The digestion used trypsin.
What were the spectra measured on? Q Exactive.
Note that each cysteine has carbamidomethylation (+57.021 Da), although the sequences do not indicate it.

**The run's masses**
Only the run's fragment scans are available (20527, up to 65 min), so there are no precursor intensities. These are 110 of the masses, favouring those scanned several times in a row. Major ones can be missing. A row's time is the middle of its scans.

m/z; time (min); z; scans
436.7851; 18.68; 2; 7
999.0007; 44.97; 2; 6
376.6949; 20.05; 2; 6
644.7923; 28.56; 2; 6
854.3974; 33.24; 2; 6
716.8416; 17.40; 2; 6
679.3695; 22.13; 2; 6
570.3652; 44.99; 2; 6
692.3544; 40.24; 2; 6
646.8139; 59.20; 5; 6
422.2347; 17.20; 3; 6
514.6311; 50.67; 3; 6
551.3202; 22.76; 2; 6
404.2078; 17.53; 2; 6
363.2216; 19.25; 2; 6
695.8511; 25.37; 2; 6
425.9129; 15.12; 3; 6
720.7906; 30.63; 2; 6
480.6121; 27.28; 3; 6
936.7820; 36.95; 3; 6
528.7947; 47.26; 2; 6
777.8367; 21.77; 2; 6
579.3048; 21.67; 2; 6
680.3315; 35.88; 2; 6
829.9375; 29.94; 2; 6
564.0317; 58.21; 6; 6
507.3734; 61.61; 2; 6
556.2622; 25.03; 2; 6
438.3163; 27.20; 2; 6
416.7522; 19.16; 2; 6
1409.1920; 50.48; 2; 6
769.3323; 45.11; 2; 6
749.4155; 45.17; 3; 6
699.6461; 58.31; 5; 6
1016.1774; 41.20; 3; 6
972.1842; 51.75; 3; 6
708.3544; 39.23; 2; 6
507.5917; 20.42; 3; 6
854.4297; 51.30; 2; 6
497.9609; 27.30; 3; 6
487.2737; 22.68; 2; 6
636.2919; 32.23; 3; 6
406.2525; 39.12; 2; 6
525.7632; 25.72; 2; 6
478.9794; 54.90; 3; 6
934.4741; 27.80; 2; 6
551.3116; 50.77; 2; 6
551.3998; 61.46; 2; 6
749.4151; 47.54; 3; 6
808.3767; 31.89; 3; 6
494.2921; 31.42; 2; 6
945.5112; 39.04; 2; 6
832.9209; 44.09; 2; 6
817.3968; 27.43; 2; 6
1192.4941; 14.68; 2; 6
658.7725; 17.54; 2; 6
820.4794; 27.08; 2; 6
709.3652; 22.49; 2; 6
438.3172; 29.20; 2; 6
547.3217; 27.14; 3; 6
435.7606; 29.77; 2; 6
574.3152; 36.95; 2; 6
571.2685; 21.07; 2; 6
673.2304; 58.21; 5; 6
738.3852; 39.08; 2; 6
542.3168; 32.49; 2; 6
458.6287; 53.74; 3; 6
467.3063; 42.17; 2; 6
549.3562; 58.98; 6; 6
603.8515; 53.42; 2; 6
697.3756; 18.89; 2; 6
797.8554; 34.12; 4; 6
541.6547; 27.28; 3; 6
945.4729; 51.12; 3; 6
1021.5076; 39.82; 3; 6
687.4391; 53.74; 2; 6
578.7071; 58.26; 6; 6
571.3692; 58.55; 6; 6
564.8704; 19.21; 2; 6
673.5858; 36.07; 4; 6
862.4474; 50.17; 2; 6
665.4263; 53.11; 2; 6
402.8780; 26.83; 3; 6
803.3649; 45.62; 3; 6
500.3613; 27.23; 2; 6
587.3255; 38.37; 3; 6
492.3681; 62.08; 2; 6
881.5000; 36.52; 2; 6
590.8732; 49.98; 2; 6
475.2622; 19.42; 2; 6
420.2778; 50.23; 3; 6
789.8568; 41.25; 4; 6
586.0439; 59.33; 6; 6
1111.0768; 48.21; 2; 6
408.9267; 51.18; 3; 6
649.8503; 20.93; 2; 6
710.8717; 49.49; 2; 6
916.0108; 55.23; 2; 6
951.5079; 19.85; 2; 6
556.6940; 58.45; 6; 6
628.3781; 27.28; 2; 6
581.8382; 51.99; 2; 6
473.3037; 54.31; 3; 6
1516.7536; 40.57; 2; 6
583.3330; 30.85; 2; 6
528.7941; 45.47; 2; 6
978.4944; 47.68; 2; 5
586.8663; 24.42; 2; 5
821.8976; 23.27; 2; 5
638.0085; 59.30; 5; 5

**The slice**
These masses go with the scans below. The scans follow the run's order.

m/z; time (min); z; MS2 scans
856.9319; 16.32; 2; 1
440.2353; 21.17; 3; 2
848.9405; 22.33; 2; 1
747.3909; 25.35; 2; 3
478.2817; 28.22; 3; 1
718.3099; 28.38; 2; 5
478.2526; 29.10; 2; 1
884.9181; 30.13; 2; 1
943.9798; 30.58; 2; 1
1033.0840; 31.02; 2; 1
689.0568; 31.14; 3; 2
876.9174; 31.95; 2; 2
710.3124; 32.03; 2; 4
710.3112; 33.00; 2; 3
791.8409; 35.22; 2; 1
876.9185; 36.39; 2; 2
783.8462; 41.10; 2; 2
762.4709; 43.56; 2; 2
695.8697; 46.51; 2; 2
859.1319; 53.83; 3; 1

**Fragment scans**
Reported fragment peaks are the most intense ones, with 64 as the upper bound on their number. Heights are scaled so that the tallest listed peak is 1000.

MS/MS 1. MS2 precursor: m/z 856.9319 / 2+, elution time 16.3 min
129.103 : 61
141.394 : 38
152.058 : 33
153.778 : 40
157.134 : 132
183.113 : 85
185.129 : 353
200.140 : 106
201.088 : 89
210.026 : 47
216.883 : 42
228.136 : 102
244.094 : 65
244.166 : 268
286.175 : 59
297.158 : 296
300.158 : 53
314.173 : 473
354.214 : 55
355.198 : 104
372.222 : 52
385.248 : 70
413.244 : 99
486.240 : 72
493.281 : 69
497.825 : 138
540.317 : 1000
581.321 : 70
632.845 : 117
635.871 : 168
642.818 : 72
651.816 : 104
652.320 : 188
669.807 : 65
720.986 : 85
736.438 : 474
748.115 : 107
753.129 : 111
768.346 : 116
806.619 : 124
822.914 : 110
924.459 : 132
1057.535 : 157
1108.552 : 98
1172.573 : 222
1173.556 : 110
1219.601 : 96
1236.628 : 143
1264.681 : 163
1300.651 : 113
Assigned peaks:
- y1-18, 129.103
- a2, 157.134
- b2, 185.129
- int VQ-28, 200.140
- int AE, 201.088
- int VQ, 228.136
- int QD, 244.094
- y2, 244.166
- a3, 286.175
- int PAQ, 297.158
- int AEV, 300.158
- b3, 314.173
- y3-18, 354.214
- y3-17, 355.198
- y3, 372.222
- a4, 385.248
- b4, 413.244
- int PVPAQ, 493.281
- y5, 540.317
- y7, 736.438
- y10, 1057.535
- y11, 1172.573
- b11, 1173.556
- y12-64, 1236.628
Rank 1: LAEVQDSSM[+15.9949]PVPAQPK, probability 90%

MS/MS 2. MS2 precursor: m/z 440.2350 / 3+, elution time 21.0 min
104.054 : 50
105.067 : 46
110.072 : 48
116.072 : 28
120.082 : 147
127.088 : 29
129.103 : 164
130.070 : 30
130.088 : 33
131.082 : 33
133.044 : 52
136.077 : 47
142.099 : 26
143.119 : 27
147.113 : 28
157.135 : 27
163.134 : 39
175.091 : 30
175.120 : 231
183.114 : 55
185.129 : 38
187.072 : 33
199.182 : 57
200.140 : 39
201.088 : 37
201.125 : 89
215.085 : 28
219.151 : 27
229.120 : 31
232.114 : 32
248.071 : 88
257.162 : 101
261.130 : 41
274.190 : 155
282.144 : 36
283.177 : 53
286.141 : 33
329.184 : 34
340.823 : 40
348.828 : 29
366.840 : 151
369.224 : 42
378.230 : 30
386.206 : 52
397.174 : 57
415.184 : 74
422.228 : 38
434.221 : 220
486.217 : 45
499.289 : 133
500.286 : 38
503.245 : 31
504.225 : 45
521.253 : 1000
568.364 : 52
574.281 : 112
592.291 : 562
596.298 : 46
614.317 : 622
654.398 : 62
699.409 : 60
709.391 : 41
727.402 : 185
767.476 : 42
Assigned peaks:
- immonium C(cam), 133.044
- int LA-28, 157.135
- y1, 175.120
- b2-17, 183.114
- int LA, 185.129
- int EG, 187.072
- b2, 200.140
- int AE, 201.088
- int LD-28, 201.125
- int LD, 229.120
- int SC, 248.071
- y2-17, 257.162
- y4^2+, 261.130
- y2, 274.190
- int GLD, 286.141
- b3, 329.184
- b4, 386.206
- int EGLD, 415.184
- y3, 434.221
- b5, 499.289
- y4-18, 503.245
- y4-17, 504.225
- y4, 521.253
- y5-18, 574.281
- y5, 592.291
- b6, 614.317
- a7, 699.409
- b7-18, 709.391
- b7, 727.402
Rank 1: KAEGLDLASCVR, probability 99%

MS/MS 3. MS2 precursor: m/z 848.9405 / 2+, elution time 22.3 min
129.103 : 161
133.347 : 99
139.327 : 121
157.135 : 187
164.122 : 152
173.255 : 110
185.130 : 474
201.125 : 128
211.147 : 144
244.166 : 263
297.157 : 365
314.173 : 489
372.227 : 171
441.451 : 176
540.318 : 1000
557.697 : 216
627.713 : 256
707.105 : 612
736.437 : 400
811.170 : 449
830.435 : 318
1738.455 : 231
Compared with scan 1, the neutral mass is about 15.98 Da lighter. Recurring here: scan 1's b2, b3, y2, y3, y5 and y7.
Assigned peaks:
- y1-18, 129.103
- a2, 157.135
- b2, 185.130
- y2, 244.166
- int PAQ, 297.157
- b3, 314.173
- y3, 372.227
- y5, 540.318
- y7, 736.437
Rank 1: LAEVQDSSMPVPAQPK, probability 90%

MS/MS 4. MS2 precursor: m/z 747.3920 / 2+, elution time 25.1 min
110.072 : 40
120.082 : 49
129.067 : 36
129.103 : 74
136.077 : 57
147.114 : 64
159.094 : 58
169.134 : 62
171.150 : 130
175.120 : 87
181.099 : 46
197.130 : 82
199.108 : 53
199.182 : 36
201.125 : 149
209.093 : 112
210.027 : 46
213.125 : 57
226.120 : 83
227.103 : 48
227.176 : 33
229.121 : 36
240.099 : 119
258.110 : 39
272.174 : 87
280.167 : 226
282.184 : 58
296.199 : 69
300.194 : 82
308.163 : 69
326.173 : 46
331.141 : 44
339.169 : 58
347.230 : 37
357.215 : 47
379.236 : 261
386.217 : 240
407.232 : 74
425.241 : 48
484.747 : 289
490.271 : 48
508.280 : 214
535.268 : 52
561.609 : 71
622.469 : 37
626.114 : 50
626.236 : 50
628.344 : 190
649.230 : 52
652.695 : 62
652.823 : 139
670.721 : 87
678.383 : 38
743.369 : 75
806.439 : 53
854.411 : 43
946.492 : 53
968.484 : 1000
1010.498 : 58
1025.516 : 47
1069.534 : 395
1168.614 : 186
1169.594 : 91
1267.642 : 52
Assigned peaks:
- int PV-28, 169.134
- y1, 175.120
- int PV, 197.130
- a2, 199.108
- int VT, 201.125
- b2-18, 209.093
- int PQ, 226.120
- b2, 227.103
- int DL, 229.121
- int VVT-18, 282.184
- int PVV, 296.199
- int VVT, 300.194
- b3-18, 308.163
- b3, 326.173
- y4, 386.217
- b4-18, 407.232
- b4, 425.241
- y9^2+, 484.747
- b5-18, 508.280
- y10^2+, 535.268
- y6, 628.344
- y7, 743.369
- y8-17, 854.411
- y9, 968.484
- y10, 1069.534
- y11, 1168.614
Rank 1: EPVVTPQDLEGPGR, probability 99%

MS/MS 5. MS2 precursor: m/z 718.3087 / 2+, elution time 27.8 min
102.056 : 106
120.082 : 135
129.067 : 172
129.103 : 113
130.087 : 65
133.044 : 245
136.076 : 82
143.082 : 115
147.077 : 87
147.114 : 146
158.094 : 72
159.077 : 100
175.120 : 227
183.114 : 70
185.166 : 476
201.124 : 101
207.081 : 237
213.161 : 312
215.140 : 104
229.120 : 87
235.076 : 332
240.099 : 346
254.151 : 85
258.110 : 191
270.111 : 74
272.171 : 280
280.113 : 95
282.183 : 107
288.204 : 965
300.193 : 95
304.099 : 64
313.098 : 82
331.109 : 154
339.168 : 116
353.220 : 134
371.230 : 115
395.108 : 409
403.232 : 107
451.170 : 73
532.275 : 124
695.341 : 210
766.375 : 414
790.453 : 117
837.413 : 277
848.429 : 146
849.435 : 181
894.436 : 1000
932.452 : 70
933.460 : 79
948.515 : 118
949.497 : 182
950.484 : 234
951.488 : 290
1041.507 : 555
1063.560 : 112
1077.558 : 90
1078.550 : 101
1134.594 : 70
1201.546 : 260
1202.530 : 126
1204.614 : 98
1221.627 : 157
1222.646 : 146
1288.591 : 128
Assigned peaks:
- immonium E, 102.056
- immonium F, 120.082
- int GA, 129.067
- immonium C(cam), 133.044
- immonium Y, 136.076
- int AA, 143.082
- y1-17, 158.094
- y1, 175.120
- int DL-28, 201.124
- a2, 207.081
- int DL, 229.120
- b2, 235.076
- y2, 288.204
- b3-64, 331.109
- b3, 395.108
- y3, 403.232
- y4, 532.275
- y5, 695.341
- y6, 766.375
- y7, 837.413
- y8, 894.436
- y9, 1041.507
- y10, 1201.546
Rank 1: M[+15.9949]SCFGAAYEDLR, probability 99%

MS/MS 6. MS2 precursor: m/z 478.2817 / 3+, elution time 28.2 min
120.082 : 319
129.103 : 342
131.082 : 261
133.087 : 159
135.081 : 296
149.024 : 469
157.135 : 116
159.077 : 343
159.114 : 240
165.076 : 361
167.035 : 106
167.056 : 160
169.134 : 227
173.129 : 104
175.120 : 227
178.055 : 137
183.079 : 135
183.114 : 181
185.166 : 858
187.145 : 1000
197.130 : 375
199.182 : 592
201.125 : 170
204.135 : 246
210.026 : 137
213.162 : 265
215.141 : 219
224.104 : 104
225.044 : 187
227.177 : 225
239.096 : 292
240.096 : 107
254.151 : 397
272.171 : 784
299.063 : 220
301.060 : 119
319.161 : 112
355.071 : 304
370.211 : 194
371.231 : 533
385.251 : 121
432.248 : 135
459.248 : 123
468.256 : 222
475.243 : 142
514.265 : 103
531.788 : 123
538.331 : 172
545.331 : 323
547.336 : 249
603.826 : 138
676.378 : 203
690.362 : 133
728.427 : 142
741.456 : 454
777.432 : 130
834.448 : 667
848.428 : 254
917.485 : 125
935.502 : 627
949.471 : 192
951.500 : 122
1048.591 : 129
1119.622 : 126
Assigned peaks:
- immonium F, 120.082
- y1, 175.120
- a2, 199.182
- b2, 227.177
- y2, 272.171
- b4, 385.251
- y8-18^2+, 459.248
- y8^2+, 468.256
- y4, 547.336
- y11^2+, 603.826
- y5, 676.378
- y6, 777.432
- y7, 834.448
- y8-18, 917.485
- y8, 935.502
- y9, 1048.591
- y10, 1119.622
Rank 1: ILSALTGTEFKPR, probability 99%

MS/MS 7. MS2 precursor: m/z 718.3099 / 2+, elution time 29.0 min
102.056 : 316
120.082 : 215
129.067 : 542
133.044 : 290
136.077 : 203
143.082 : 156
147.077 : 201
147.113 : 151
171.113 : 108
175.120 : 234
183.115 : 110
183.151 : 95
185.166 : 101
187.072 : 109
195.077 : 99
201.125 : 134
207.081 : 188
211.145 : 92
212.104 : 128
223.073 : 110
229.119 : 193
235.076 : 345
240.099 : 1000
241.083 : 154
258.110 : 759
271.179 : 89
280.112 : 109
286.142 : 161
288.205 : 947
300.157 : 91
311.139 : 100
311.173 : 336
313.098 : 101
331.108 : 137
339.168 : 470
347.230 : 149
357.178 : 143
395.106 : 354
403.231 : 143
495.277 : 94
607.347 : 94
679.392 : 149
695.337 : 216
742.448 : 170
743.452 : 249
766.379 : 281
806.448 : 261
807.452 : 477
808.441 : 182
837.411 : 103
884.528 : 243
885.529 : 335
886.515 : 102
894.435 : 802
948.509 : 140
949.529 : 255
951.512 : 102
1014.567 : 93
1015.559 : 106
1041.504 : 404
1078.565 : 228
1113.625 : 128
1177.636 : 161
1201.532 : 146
The same precursor as scan 5. Recurring here: scan 5's y2, y3, y5, y6, y7, y8, y9 and y10.
Assigned peaks:
- immonium E, 102.056
- immonium F, 120.082
- immonium C(cam), 133.044
- immonium Y, 136.077
- y1, 175.120
- a2, 207.081
- b2, 235.076
- y2-17, 271.179
- y2, 288.205
- b3-64, 331.108
- b3, 395.106
- y3, 403.231
- y5, 695.337
- y6, 766.379
- y7, 837.411
- y8, 894.435
- y9, 1041.504
- y10, 1201.532
Rank 1: M[+15.9949]SCFGAAYEDLR, probability 99%

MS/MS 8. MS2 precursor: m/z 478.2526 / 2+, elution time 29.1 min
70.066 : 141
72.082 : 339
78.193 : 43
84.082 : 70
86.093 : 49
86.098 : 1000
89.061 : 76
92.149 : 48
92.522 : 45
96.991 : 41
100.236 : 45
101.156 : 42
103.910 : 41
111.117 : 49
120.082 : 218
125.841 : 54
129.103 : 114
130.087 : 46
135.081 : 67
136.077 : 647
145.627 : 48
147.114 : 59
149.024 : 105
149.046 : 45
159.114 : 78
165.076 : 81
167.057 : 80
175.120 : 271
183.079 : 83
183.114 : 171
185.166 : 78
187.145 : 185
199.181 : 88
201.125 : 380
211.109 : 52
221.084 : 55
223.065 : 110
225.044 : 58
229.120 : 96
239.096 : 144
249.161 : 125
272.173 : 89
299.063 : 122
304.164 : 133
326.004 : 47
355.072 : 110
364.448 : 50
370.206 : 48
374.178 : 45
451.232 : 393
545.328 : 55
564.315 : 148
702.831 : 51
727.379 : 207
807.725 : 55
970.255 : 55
Assigned peaks:
- immonium V, 72.082
- immonium L/I, 86.098
- immonium F, 120.082
- immonium Y, 136.077
- y1, 175.120
- a2, 201.125
- b2-18, 211.109
- b2, 229.120
- y2, 304.164
- b3-18, 374.178
- y3, 451.232
- y4, 564.315
- y5, 727.379
Rank 1: EVYLFER, probability 99%

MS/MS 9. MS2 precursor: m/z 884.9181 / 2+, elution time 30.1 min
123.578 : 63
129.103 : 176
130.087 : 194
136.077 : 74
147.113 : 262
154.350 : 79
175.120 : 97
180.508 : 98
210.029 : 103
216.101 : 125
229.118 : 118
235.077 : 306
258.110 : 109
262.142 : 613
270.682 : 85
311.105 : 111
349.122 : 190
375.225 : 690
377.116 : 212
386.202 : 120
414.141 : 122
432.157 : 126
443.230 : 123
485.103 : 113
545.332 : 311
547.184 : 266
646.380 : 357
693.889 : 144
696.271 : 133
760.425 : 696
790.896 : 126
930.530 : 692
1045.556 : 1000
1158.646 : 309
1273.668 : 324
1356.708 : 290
Assigned peaks:
- y1-18, 129.103
- y1-17, 130.087
- y1, 147.113
- int NT, 216.101
- int DI, 229.118
- b2, 235.077
- y2, 262.142
- b3, 349.122
- y3, 375.225
- int NM[+15.9949]D, 377.116
- int GINT, 386.202
- b4-64, 432.157
- y5, 545.332
- b5-64, 547.184
- y6, 646.380
- y7, 760.425
- y9, 930.530
- y10, 1045.556
- y11, 1158.646
- y12, 1273.668
- y13-64, 1356.708
Rank 1: M[+15.9949]SNM[+15.9949]DIDGINTGIIDK, probability 99%

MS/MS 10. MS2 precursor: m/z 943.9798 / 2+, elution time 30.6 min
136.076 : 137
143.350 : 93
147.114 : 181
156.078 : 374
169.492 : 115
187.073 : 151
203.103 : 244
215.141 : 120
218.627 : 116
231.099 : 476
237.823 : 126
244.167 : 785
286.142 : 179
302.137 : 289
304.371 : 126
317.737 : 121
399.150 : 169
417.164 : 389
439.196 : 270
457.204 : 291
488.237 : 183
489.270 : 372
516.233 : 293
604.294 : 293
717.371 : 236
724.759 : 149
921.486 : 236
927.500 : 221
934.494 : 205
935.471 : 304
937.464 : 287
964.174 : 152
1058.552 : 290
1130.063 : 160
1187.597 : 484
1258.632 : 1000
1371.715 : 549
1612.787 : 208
Assigned peaks:
- y1, 147.114
- int AD, 187.073
- a2, 203.103
- b2, 231.099
- y2, 244.167
- int ADV, 286.142
- b3, 302.137
- b4-18, 399.150
- b4, 417.164
- a5, 488.237
- y5, 489.270
- b5, 516.233
- y6, 604.294
- parent-17^2+, 935.471
- y10, 1058.552
- y11, 1187.597
- y12, 1258.632
- y13, 1371.715
Rank 1: TEADVLAENQVLDSSAPK, probability 99%

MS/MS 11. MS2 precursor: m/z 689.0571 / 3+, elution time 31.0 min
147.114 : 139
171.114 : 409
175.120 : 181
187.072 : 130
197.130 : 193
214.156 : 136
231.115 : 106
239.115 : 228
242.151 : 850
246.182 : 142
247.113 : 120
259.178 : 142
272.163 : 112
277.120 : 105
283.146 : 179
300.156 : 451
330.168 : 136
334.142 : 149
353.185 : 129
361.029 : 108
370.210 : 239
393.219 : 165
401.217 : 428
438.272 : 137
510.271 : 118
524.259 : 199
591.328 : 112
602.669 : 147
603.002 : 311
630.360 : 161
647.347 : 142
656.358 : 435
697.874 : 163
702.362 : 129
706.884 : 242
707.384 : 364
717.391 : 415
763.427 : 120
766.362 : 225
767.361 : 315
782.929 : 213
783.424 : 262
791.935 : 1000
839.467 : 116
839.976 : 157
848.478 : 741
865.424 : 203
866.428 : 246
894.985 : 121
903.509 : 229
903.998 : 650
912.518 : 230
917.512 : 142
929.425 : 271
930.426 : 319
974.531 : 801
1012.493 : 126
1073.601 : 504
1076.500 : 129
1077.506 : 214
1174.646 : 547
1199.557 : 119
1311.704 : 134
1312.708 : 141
Assigned peaks:
- y1, 175.120
- a3, 214.156
- int TH, 239.115
- b3, 242.151
- int GIT, 272.163
- b4-17, 353.185
- b4, 370.210
- y3, 401.217
- y5, 630.360
- y12-18^2+, 647.347
- y12^2+, 656.358
- y13-18^2+, 697.874
- y13^2+, 706.884
- y13^2+ isotope, 707.384
- y6, 717.391
- y14^2+, 763.427
- y15-18^2+, 782.929
- y15-17^2+, 783.424
- y15^2+, 791.935
- y16-18^2+, 839.467
- y16-18^2+ isotope, 839.976
- y16^2+, 848.478
- y17-18^2+, 903.509
- y17-17^2+, 903.998
- y8, 917.512
- y9, 974.531
- y10, 1073.601
- y11, 1174.646
- y12, 1311.704
- y12 isotope, 1312.708
Rank 1: GAIQLGITHTVGSLSTKPER, probability 99%
Probably mixed in: LGEFYNQMM[+15.9949]VK (2+, m/z 688.33): y1 147.114, b2 171.114, y2 246.182, b3 300.156, y3 393.219, y4 524.259, y6 766.362, y7 929.425, y8 1076.500

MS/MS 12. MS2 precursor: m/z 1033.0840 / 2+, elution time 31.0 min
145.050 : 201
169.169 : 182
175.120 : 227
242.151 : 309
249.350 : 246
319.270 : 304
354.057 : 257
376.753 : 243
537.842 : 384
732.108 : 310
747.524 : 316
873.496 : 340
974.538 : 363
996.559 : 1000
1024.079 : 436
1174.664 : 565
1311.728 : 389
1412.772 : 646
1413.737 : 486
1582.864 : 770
Same neutral mass as scan 11, at another charge and at about the same time. Shared peaks include that scan's b3, y1, y9, y11 and y12.
Assigned peaks:
- y1, 175.120
- b3, 242.151
- b9-18, 873.496
- y9, 974.538
- parent-18^2+, 1024.079
- y11, 1174.664
- y12, 1311.728
- y13, 1412.772
- y15, 1582.864
Rank 1: GAIQLGITHTVGSLSTKPER, probability 90%

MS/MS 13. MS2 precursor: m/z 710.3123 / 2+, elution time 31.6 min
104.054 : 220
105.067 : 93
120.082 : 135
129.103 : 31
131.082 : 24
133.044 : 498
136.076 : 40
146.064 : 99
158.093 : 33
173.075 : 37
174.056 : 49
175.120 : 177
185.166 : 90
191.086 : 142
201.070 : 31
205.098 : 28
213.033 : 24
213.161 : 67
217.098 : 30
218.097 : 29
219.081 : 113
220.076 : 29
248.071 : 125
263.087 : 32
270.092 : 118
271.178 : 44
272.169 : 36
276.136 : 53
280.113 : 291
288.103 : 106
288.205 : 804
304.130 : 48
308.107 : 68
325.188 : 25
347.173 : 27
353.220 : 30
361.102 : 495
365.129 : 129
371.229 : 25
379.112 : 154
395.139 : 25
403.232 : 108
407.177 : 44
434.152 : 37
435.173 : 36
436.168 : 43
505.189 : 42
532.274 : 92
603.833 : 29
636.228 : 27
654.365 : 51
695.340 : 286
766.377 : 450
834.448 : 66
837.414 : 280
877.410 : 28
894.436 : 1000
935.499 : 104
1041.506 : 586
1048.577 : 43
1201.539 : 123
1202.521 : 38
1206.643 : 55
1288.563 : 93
Relative to scan 5, this peptide measures about 15.99 Da lighter. The peaks in common include scan 5's y3, y4, y5, y6, y7, y8, y9 and y10. Shifted by that mass: scan 5's b2 to 219.081, b3 to 379.112.
Assigned peaks:
- immonium M, 104.054
- immonium F, 120.082
- immonium C(cam), 133.044
- immonium Y, 136.076
- y1-17, 158.093
- y1, 175.120
- a2, 191.086
- b2-18, 201.070
- int FG, 205.098
- b2, 219.081
- int SC-28, 220.076
- int SC, 248.071
- y2-17, 271.178
- int FGA, 276.136
- int CF-28, 280.113
- y2, 288.205
- int CF, 308.107
- int FGAA, 347.173
- b3-18, 361.102
- int CFG, 365.129
- b3, 379.112
- int SCF, 395.139
- y3, 403.232
- int CFGA, 436.168
- y4, 532.274
- b6-18, 636.228
- y5, 695.340
- y6, 766.377
- y7, 837.414
- y8-17, 877.410
- y8, 894.436
- y9, 1041.506
- y10, 1201.539
- y11, 1288.563
Rank 1: MSCFGAAYEDLR, probability 99%

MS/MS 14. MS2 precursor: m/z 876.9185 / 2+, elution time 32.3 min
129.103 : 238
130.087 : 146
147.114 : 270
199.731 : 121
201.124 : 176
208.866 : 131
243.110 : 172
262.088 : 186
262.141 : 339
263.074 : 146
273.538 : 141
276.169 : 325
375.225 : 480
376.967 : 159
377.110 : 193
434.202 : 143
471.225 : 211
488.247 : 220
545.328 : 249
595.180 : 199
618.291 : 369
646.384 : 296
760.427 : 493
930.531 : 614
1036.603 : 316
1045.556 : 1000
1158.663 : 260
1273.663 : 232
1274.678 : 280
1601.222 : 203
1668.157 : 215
Against scan 9, the neutral mass is about 16.00 Da lighter. Shared peaks include scan 9's y3, y5, y6, y7, y9, y10, y11 and y12.
Assigned peaks:
- y1-18, 129.103
- y1-17, 130.087
- y1, 147.114
- int NM[+15.9949], 262.088
- y2, 262.141
- y3, 375.225
- y5, 545.328
- b5, 595.180
- y6, 646.384
- y7, 760.427
- y9, 930.531
- y10, 1045.556
- y11, 1158.663
- y12, 1273.663
Rank 1: MSNM[+15.9949]DIDGINTGIIDK, probability 70%; M[+15.9949]SNMDIDGINTGIIDK, probability 25%
The peaks do not settle the modification site.

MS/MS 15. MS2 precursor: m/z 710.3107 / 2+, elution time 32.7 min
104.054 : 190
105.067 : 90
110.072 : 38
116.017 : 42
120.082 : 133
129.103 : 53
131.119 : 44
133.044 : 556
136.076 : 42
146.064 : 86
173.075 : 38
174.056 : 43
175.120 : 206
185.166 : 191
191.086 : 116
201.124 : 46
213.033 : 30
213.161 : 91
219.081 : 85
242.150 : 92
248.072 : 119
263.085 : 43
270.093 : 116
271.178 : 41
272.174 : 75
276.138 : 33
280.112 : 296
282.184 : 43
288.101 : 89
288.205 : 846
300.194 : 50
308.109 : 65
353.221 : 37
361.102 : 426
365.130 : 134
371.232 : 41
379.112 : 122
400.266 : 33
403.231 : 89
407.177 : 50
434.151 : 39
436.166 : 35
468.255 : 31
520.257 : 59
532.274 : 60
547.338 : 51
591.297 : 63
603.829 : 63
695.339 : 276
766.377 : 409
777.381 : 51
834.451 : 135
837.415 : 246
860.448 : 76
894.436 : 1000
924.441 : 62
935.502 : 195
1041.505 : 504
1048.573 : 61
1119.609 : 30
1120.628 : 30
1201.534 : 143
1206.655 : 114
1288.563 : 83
Same precursor as scan 13. Recurring here: that scan's y4, y5, y6, y7, y8, y9, y10 and y11.
Assigned peaks:
- immonium M, 104.054
- immonium F, 120.082
- immonium C(cam), 133.044
- immonium Y, 136.076
- y1, 175.120
- a2, 191.086
- b2, 219.081
- int SC, 248.072
- y2-17, 271.178
- int FGA, 276.138
- int CF-28, 280.112
- y2, 288.205
- int CF, 308.109
- b3-18, 361.102
- int CFG, 365.130
- b3, 379.112
- y3, 403.231
- int CFGA, 436.166
- y4, 532.274
- y5, 695.339
- y6, 766.377
- y7, 837.415
- y8, 894.436
- y9, 1041.505
- y10, 1201.534
- y11, 1288.563
Rank 1: MSCFGAAYEDLR, probability 99%

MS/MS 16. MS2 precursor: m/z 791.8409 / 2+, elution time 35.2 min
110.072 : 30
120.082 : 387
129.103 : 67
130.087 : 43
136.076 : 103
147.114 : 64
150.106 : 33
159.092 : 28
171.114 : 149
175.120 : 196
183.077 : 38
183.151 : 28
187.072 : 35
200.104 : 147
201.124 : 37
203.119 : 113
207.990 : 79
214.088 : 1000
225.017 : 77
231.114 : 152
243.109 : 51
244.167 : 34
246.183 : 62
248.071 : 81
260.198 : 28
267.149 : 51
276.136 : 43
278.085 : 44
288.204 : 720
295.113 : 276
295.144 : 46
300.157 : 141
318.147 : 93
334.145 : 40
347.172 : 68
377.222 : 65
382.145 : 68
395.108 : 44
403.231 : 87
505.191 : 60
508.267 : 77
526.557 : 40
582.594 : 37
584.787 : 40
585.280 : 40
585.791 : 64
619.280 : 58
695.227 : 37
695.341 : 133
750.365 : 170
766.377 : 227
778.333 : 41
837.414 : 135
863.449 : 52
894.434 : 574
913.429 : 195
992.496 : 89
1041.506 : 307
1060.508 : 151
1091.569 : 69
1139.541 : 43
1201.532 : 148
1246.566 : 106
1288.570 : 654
Compared with scan 7, the neutral mass is about 147.06 Da heavier. Shared peaks include that scan's y2, y3, y5, y6, y7, y8, y9 and y10. Moved by the same mass: that scan's b2 to 382.145 (b3 here).
Assigned peaks:
- immonium F, 120.082
- immonium Y, 136.076
- y1, 175.120
- int GAA, 200.104
- b2-64, 231.114
- int SC, 248.071
- int FGA, 276.136
- y2, 288.204
- b2, 295.113
- b3-64, 318.147
- int FGAA, 347.172
- b3, 382.145
- int M[+15.9949]SC, 395.108
- y3, 403.231
- y5, 695.341
- y6, 766.377
- y7, 837.414
- y8, 894.434
- y9, 1041.506
- y10, 1201.532
- y11, 1288.570
Rank 1: FM[+15.9949]SCFGAAYEDLR, probability 99%

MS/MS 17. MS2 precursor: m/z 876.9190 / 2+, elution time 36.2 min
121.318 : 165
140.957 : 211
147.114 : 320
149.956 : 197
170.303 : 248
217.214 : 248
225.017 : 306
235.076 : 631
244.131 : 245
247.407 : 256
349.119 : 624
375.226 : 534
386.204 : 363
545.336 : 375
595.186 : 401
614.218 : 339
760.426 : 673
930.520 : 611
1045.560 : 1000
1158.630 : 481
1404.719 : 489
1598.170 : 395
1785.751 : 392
Against scan 9, the neutral mass is about 16.00 Da lighter. Shared peaks include that scan's b3, y1, y3, y5, y7, y9, y10 and y11.
Assigned peaks:
- y1, 147.114
- b2, 235.076
- y2-18, 244.131
- b3, 349.119
- y3, 375.226
- int GINT, 386.204
- y5, 545.336
- b5, 595.186
- y7, 760.426
- y9, 930.520
- y10, 1045.560
- y11, 1158.630
- y13, 1404.719
Rank 1: M[+15.9949]SNMDIDGINTGIIDK, probability 99%

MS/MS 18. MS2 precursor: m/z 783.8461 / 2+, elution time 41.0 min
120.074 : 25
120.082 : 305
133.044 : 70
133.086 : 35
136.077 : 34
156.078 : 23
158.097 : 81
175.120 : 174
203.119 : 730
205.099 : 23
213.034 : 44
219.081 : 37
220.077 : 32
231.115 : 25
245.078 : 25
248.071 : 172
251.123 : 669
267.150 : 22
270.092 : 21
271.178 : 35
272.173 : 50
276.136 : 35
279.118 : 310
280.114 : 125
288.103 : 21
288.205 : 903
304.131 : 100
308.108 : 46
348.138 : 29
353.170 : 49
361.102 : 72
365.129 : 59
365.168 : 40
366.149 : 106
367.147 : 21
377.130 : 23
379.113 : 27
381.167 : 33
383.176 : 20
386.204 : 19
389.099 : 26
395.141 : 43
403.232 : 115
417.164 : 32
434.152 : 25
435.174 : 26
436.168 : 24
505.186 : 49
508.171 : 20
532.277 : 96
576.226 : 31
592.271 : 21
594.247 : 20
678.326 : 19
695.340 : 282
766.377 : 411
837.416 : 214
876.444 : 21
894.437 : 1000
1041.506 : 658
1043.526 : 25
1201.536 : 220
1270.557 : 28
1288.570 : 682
Compared with scan 16, this peptide measures about 15.99 Da lighter. Shared peaks include scan 16's y3, y5, y6, y7, y8, y9, y10 and y11. Shifted by that mass: scan 16's b2 to 279.118, b3 to 366.149.
Assigned peaks:
- immonium F, 120.082
- immonium C(cam), 133.044
- immonium Y, 136.077
- y1, 175.120
- int FG, 205.099
- int MS, 219.081
- int SC-28, 220.077
- int ED, 245.078
- int SC, 248.071
- a2, 251.123
- y2-17, 271.178
- int FGA, 276.136
- b2, 279.118
- int CF-28, 280.114
- y2, 288.205
- int CF, 308.108
- b3-18, 348.138
- int MSC-18, 361.102
- int CFG, 365.129
- b3, 366.149
- int SCF-18, 377.130
- int MSC, 379.113
- y3-17, 386.204
- int SCF, 395.141
- y3, 403.232
- int CFGA, 436.168
- b4-18, 508.171
- y4, 532.277
- y10-18^2+, 592.271
- y5, 695.340
- y6, 766.377
- y7, 837.416
- y8, 894.437
- y9, 1041.506
- y10, 1201.536
- y11-18, 1270.557
- y11, 1288.570
Rank 1: FMSCFGAAYEDLR, probability 99%

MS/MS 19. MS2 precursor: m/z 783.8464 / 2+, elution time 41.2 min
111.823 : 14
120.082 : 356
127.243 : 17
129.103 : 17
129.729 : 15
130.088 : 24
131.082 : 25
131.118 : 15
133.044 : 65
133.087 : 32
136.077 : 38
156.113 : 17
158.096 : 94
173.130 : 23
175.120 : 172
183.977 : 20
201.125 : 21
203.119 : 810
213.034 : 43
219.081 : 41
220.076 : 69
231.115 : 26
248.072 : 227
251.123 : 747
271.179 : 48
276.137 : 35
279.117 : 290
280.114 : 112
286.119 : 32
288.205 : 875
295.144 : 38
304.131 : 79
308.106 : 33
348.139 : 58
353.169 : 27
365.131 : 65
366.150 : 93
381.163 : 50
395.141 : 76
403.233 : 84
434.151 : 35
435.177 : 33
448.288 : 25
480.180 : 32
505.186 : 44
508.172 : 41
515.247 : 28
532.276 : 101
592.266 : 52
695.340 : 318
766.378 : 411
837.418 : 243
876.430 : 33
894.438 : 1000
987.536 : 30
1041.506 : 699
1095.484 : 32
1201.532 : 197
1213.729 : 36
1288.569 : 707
Same precursor as scan 18 and at about the same time. Recurring here: scan 18's y4, y5, y6, y7, y8, y9, y10 and y11.
Assigned peaks:
- immonium F, 120.082
- immonium C(cam), 133.044
- immonium Y, 136.077
- y1, 175.120
- int MS, 219.081
- int SC-28, 220.076
- int SC, 248.072
- a2, 251.123
- y2-17, 271.179
- int FGA, 276.137
- b2, 279.117
- int CF-28, 280.114
- y2, 288.205
- int CF, 308.106
- b3-18, 348.139
- int CFG, 365.131
- b3, 366.150
- int SCF, 395.141
- y3, 403.233
- b4-18, 508.172
- y4-17, 515.247
- y4, 532.276
- y10-18^2+, 592.266
- y5, 695.340
- y6, 766.378
- y7, 837.418
- y8-18, 876.430
- y8, 894.438
- y9, 1041.506
- y10, 1201.532
- y11, 1288.569
Rank 1: FMSCFGAAYEDLR, probability 99%

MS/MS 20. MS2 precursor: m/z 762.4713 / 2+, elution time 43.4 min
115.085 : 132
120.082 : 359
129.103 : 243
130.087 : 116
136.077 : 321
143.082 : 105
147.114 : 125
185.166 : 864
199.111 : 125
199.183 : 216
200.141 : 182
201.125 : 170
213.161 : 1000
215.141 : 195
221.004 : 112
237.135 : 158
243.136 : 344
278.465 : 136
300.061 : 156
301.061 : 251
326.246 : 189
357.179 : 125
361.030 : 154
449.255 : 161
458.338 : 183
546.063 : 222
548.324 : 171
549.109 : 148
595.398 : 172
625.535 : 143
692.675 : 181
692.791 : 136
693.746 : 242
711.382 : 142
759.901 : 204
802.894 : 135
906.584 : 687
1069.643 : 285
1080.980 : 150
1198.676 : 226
Assigned peaks:
- y1-18, 129.103
- y1-17, 130.087
- immonium Y, 136.077
- y1, 147.114
- a2, 185.166
- int PT, 199.111
- b2, 213.161
- int TL, 215.141
- int HV, 237.135
- int IE, 243.136
- b3, 326.246
- int PTLH, 449.255
- y4, 458.338
- int PTLHV, 548.324
- y5, 595.398
- y8, 906.584
- y9, 1069.643
Rank 1: VIIEYPTLHVVLK, probability 99%

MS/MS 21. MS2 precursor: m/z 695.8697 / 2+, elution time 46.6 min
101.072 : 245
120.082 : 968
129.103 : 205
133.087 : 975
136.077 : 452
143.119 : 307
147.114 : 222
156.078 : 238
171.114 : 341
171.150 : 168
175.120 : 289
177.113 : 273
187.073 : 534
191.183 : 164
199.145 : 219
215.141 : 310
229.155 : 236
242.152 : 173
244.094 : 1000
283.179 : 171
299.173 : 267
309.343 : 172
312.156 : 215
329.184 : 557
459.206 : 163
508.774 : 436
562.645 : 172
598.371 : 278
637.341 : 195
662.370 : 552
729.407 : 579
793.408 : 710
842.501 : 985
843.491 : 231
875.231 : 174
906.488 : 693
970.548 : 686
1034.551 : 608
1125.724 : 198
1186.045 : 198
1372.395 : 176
Assigned peaks:
- immonium Q, 101.072
- y1, 175.120
- b2, 187.073
- b3, 244.094
- int GLQ, 299.173
- y5-64, 598.371
- y5, 662.370
- y6-64, 729.407
- y6, 793.408
- y7, 906.488
- y8-64, 970.548
- y8, 1034.551
Rank 1: GEGLQLMNLM[+15.9949]LR, probability 98%

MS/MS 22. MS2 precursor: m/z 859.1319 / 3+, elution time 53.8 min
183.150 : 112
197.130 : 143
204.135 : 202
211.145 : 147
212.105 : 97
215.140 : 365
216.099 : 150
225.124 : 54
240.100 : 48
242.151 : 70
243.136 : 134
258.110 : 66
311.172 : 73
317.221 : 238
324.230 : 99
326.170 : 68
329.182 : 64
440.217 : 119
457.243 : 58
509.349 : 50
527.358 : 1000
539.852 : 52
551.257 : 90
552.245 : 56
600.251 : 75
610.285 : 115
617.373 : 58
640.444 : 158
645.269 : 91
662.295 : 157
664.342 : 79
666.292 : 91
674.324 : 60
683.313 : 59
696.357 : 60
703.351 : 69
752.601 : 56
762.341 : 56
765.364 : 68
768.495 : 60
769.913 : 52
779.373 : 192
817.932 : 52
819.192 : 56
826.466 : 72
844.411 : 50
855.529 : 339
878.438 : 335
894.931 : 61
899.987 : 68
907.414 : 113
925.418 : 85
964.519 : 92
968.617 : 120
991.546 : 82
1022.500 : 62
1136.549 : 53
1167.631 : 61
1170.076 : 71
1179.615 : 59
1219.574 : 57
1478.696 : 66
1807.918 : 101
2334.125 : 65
Assigned peaks:
- int IP-28, 183.150
- y2, 204.135
- int IP, 211.145
- int PN, 212.105
- a2, 215.140
- int TN, 216.099
- b2-18, 225.124
- int EQ-18, 240.100
- int QL, 242.151
- b2, 243.136
- int EQ, 258.110
- int LTN-18, 311.172
- y3, 317.221
- int IPL, 324.230
- b3-18, 326.170
- int LTN, 329.182
- b4-18, 440.217
- int QLSQ, 457.243
- y5, 527.358
- b5-18, 600.251
- b11-18^2+, 610.285
- y6, 640.444
- y7, 768.495
- y8, 855.529
- b8-18, 907.414
- b8, 925.418
- y9, 968.617
- b11-18, 1219.574
Rank 1: ELTNCGLHPNTLEQLSQIPLLGK, probability 90%

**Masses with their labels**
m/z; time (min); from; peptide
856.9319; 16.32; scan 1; LAEVQDSSM[+15.9949]PVPAQPK
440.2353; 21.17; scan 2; KAEGLDLASCVR
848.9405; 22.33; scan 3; LAEVQDSSMPVPAQPK
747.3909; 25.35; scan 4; EPVVTPQDLEGPGR
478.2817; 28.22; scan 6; ILSALTGTEFKPR
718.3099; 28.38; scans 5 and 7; M[+15.9949]SCFGAAYEDLR
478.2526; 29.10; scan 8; EVYLFER
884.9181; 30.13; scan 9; M[+15.9949]SNM[+15.9949]DIDGINTGIIDK
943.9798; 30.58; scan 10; TEADVLAENQVLDSSAPK
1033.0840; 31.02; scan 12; GAIQLGITHTVGSLSTKPER
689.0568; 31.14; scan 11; GAIQLGITHTVGSLSTKPER
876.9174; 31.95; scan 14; MSNM[+15.9949]DIDGINTGIIDK (site uncertain)
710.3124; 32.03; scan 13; MSCFGAAYEDLR
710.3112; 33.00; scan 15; MSCFGAAYEDLR
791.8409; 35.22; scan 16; FM[+15.9949]SCFGAAYEDLR
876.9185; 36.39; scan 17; M[+15.9949]SNMDIDGINTGIIDK
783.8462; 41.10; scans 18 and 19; FMSCFGAAYEDLR
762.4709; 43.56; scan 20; VIIEYPTLHVVLK
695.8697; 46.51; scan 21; GEGLQLMNLM[+15.9949]LR
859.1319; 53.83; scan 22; ELTNCGLHPNTLEQLSQIPLLGK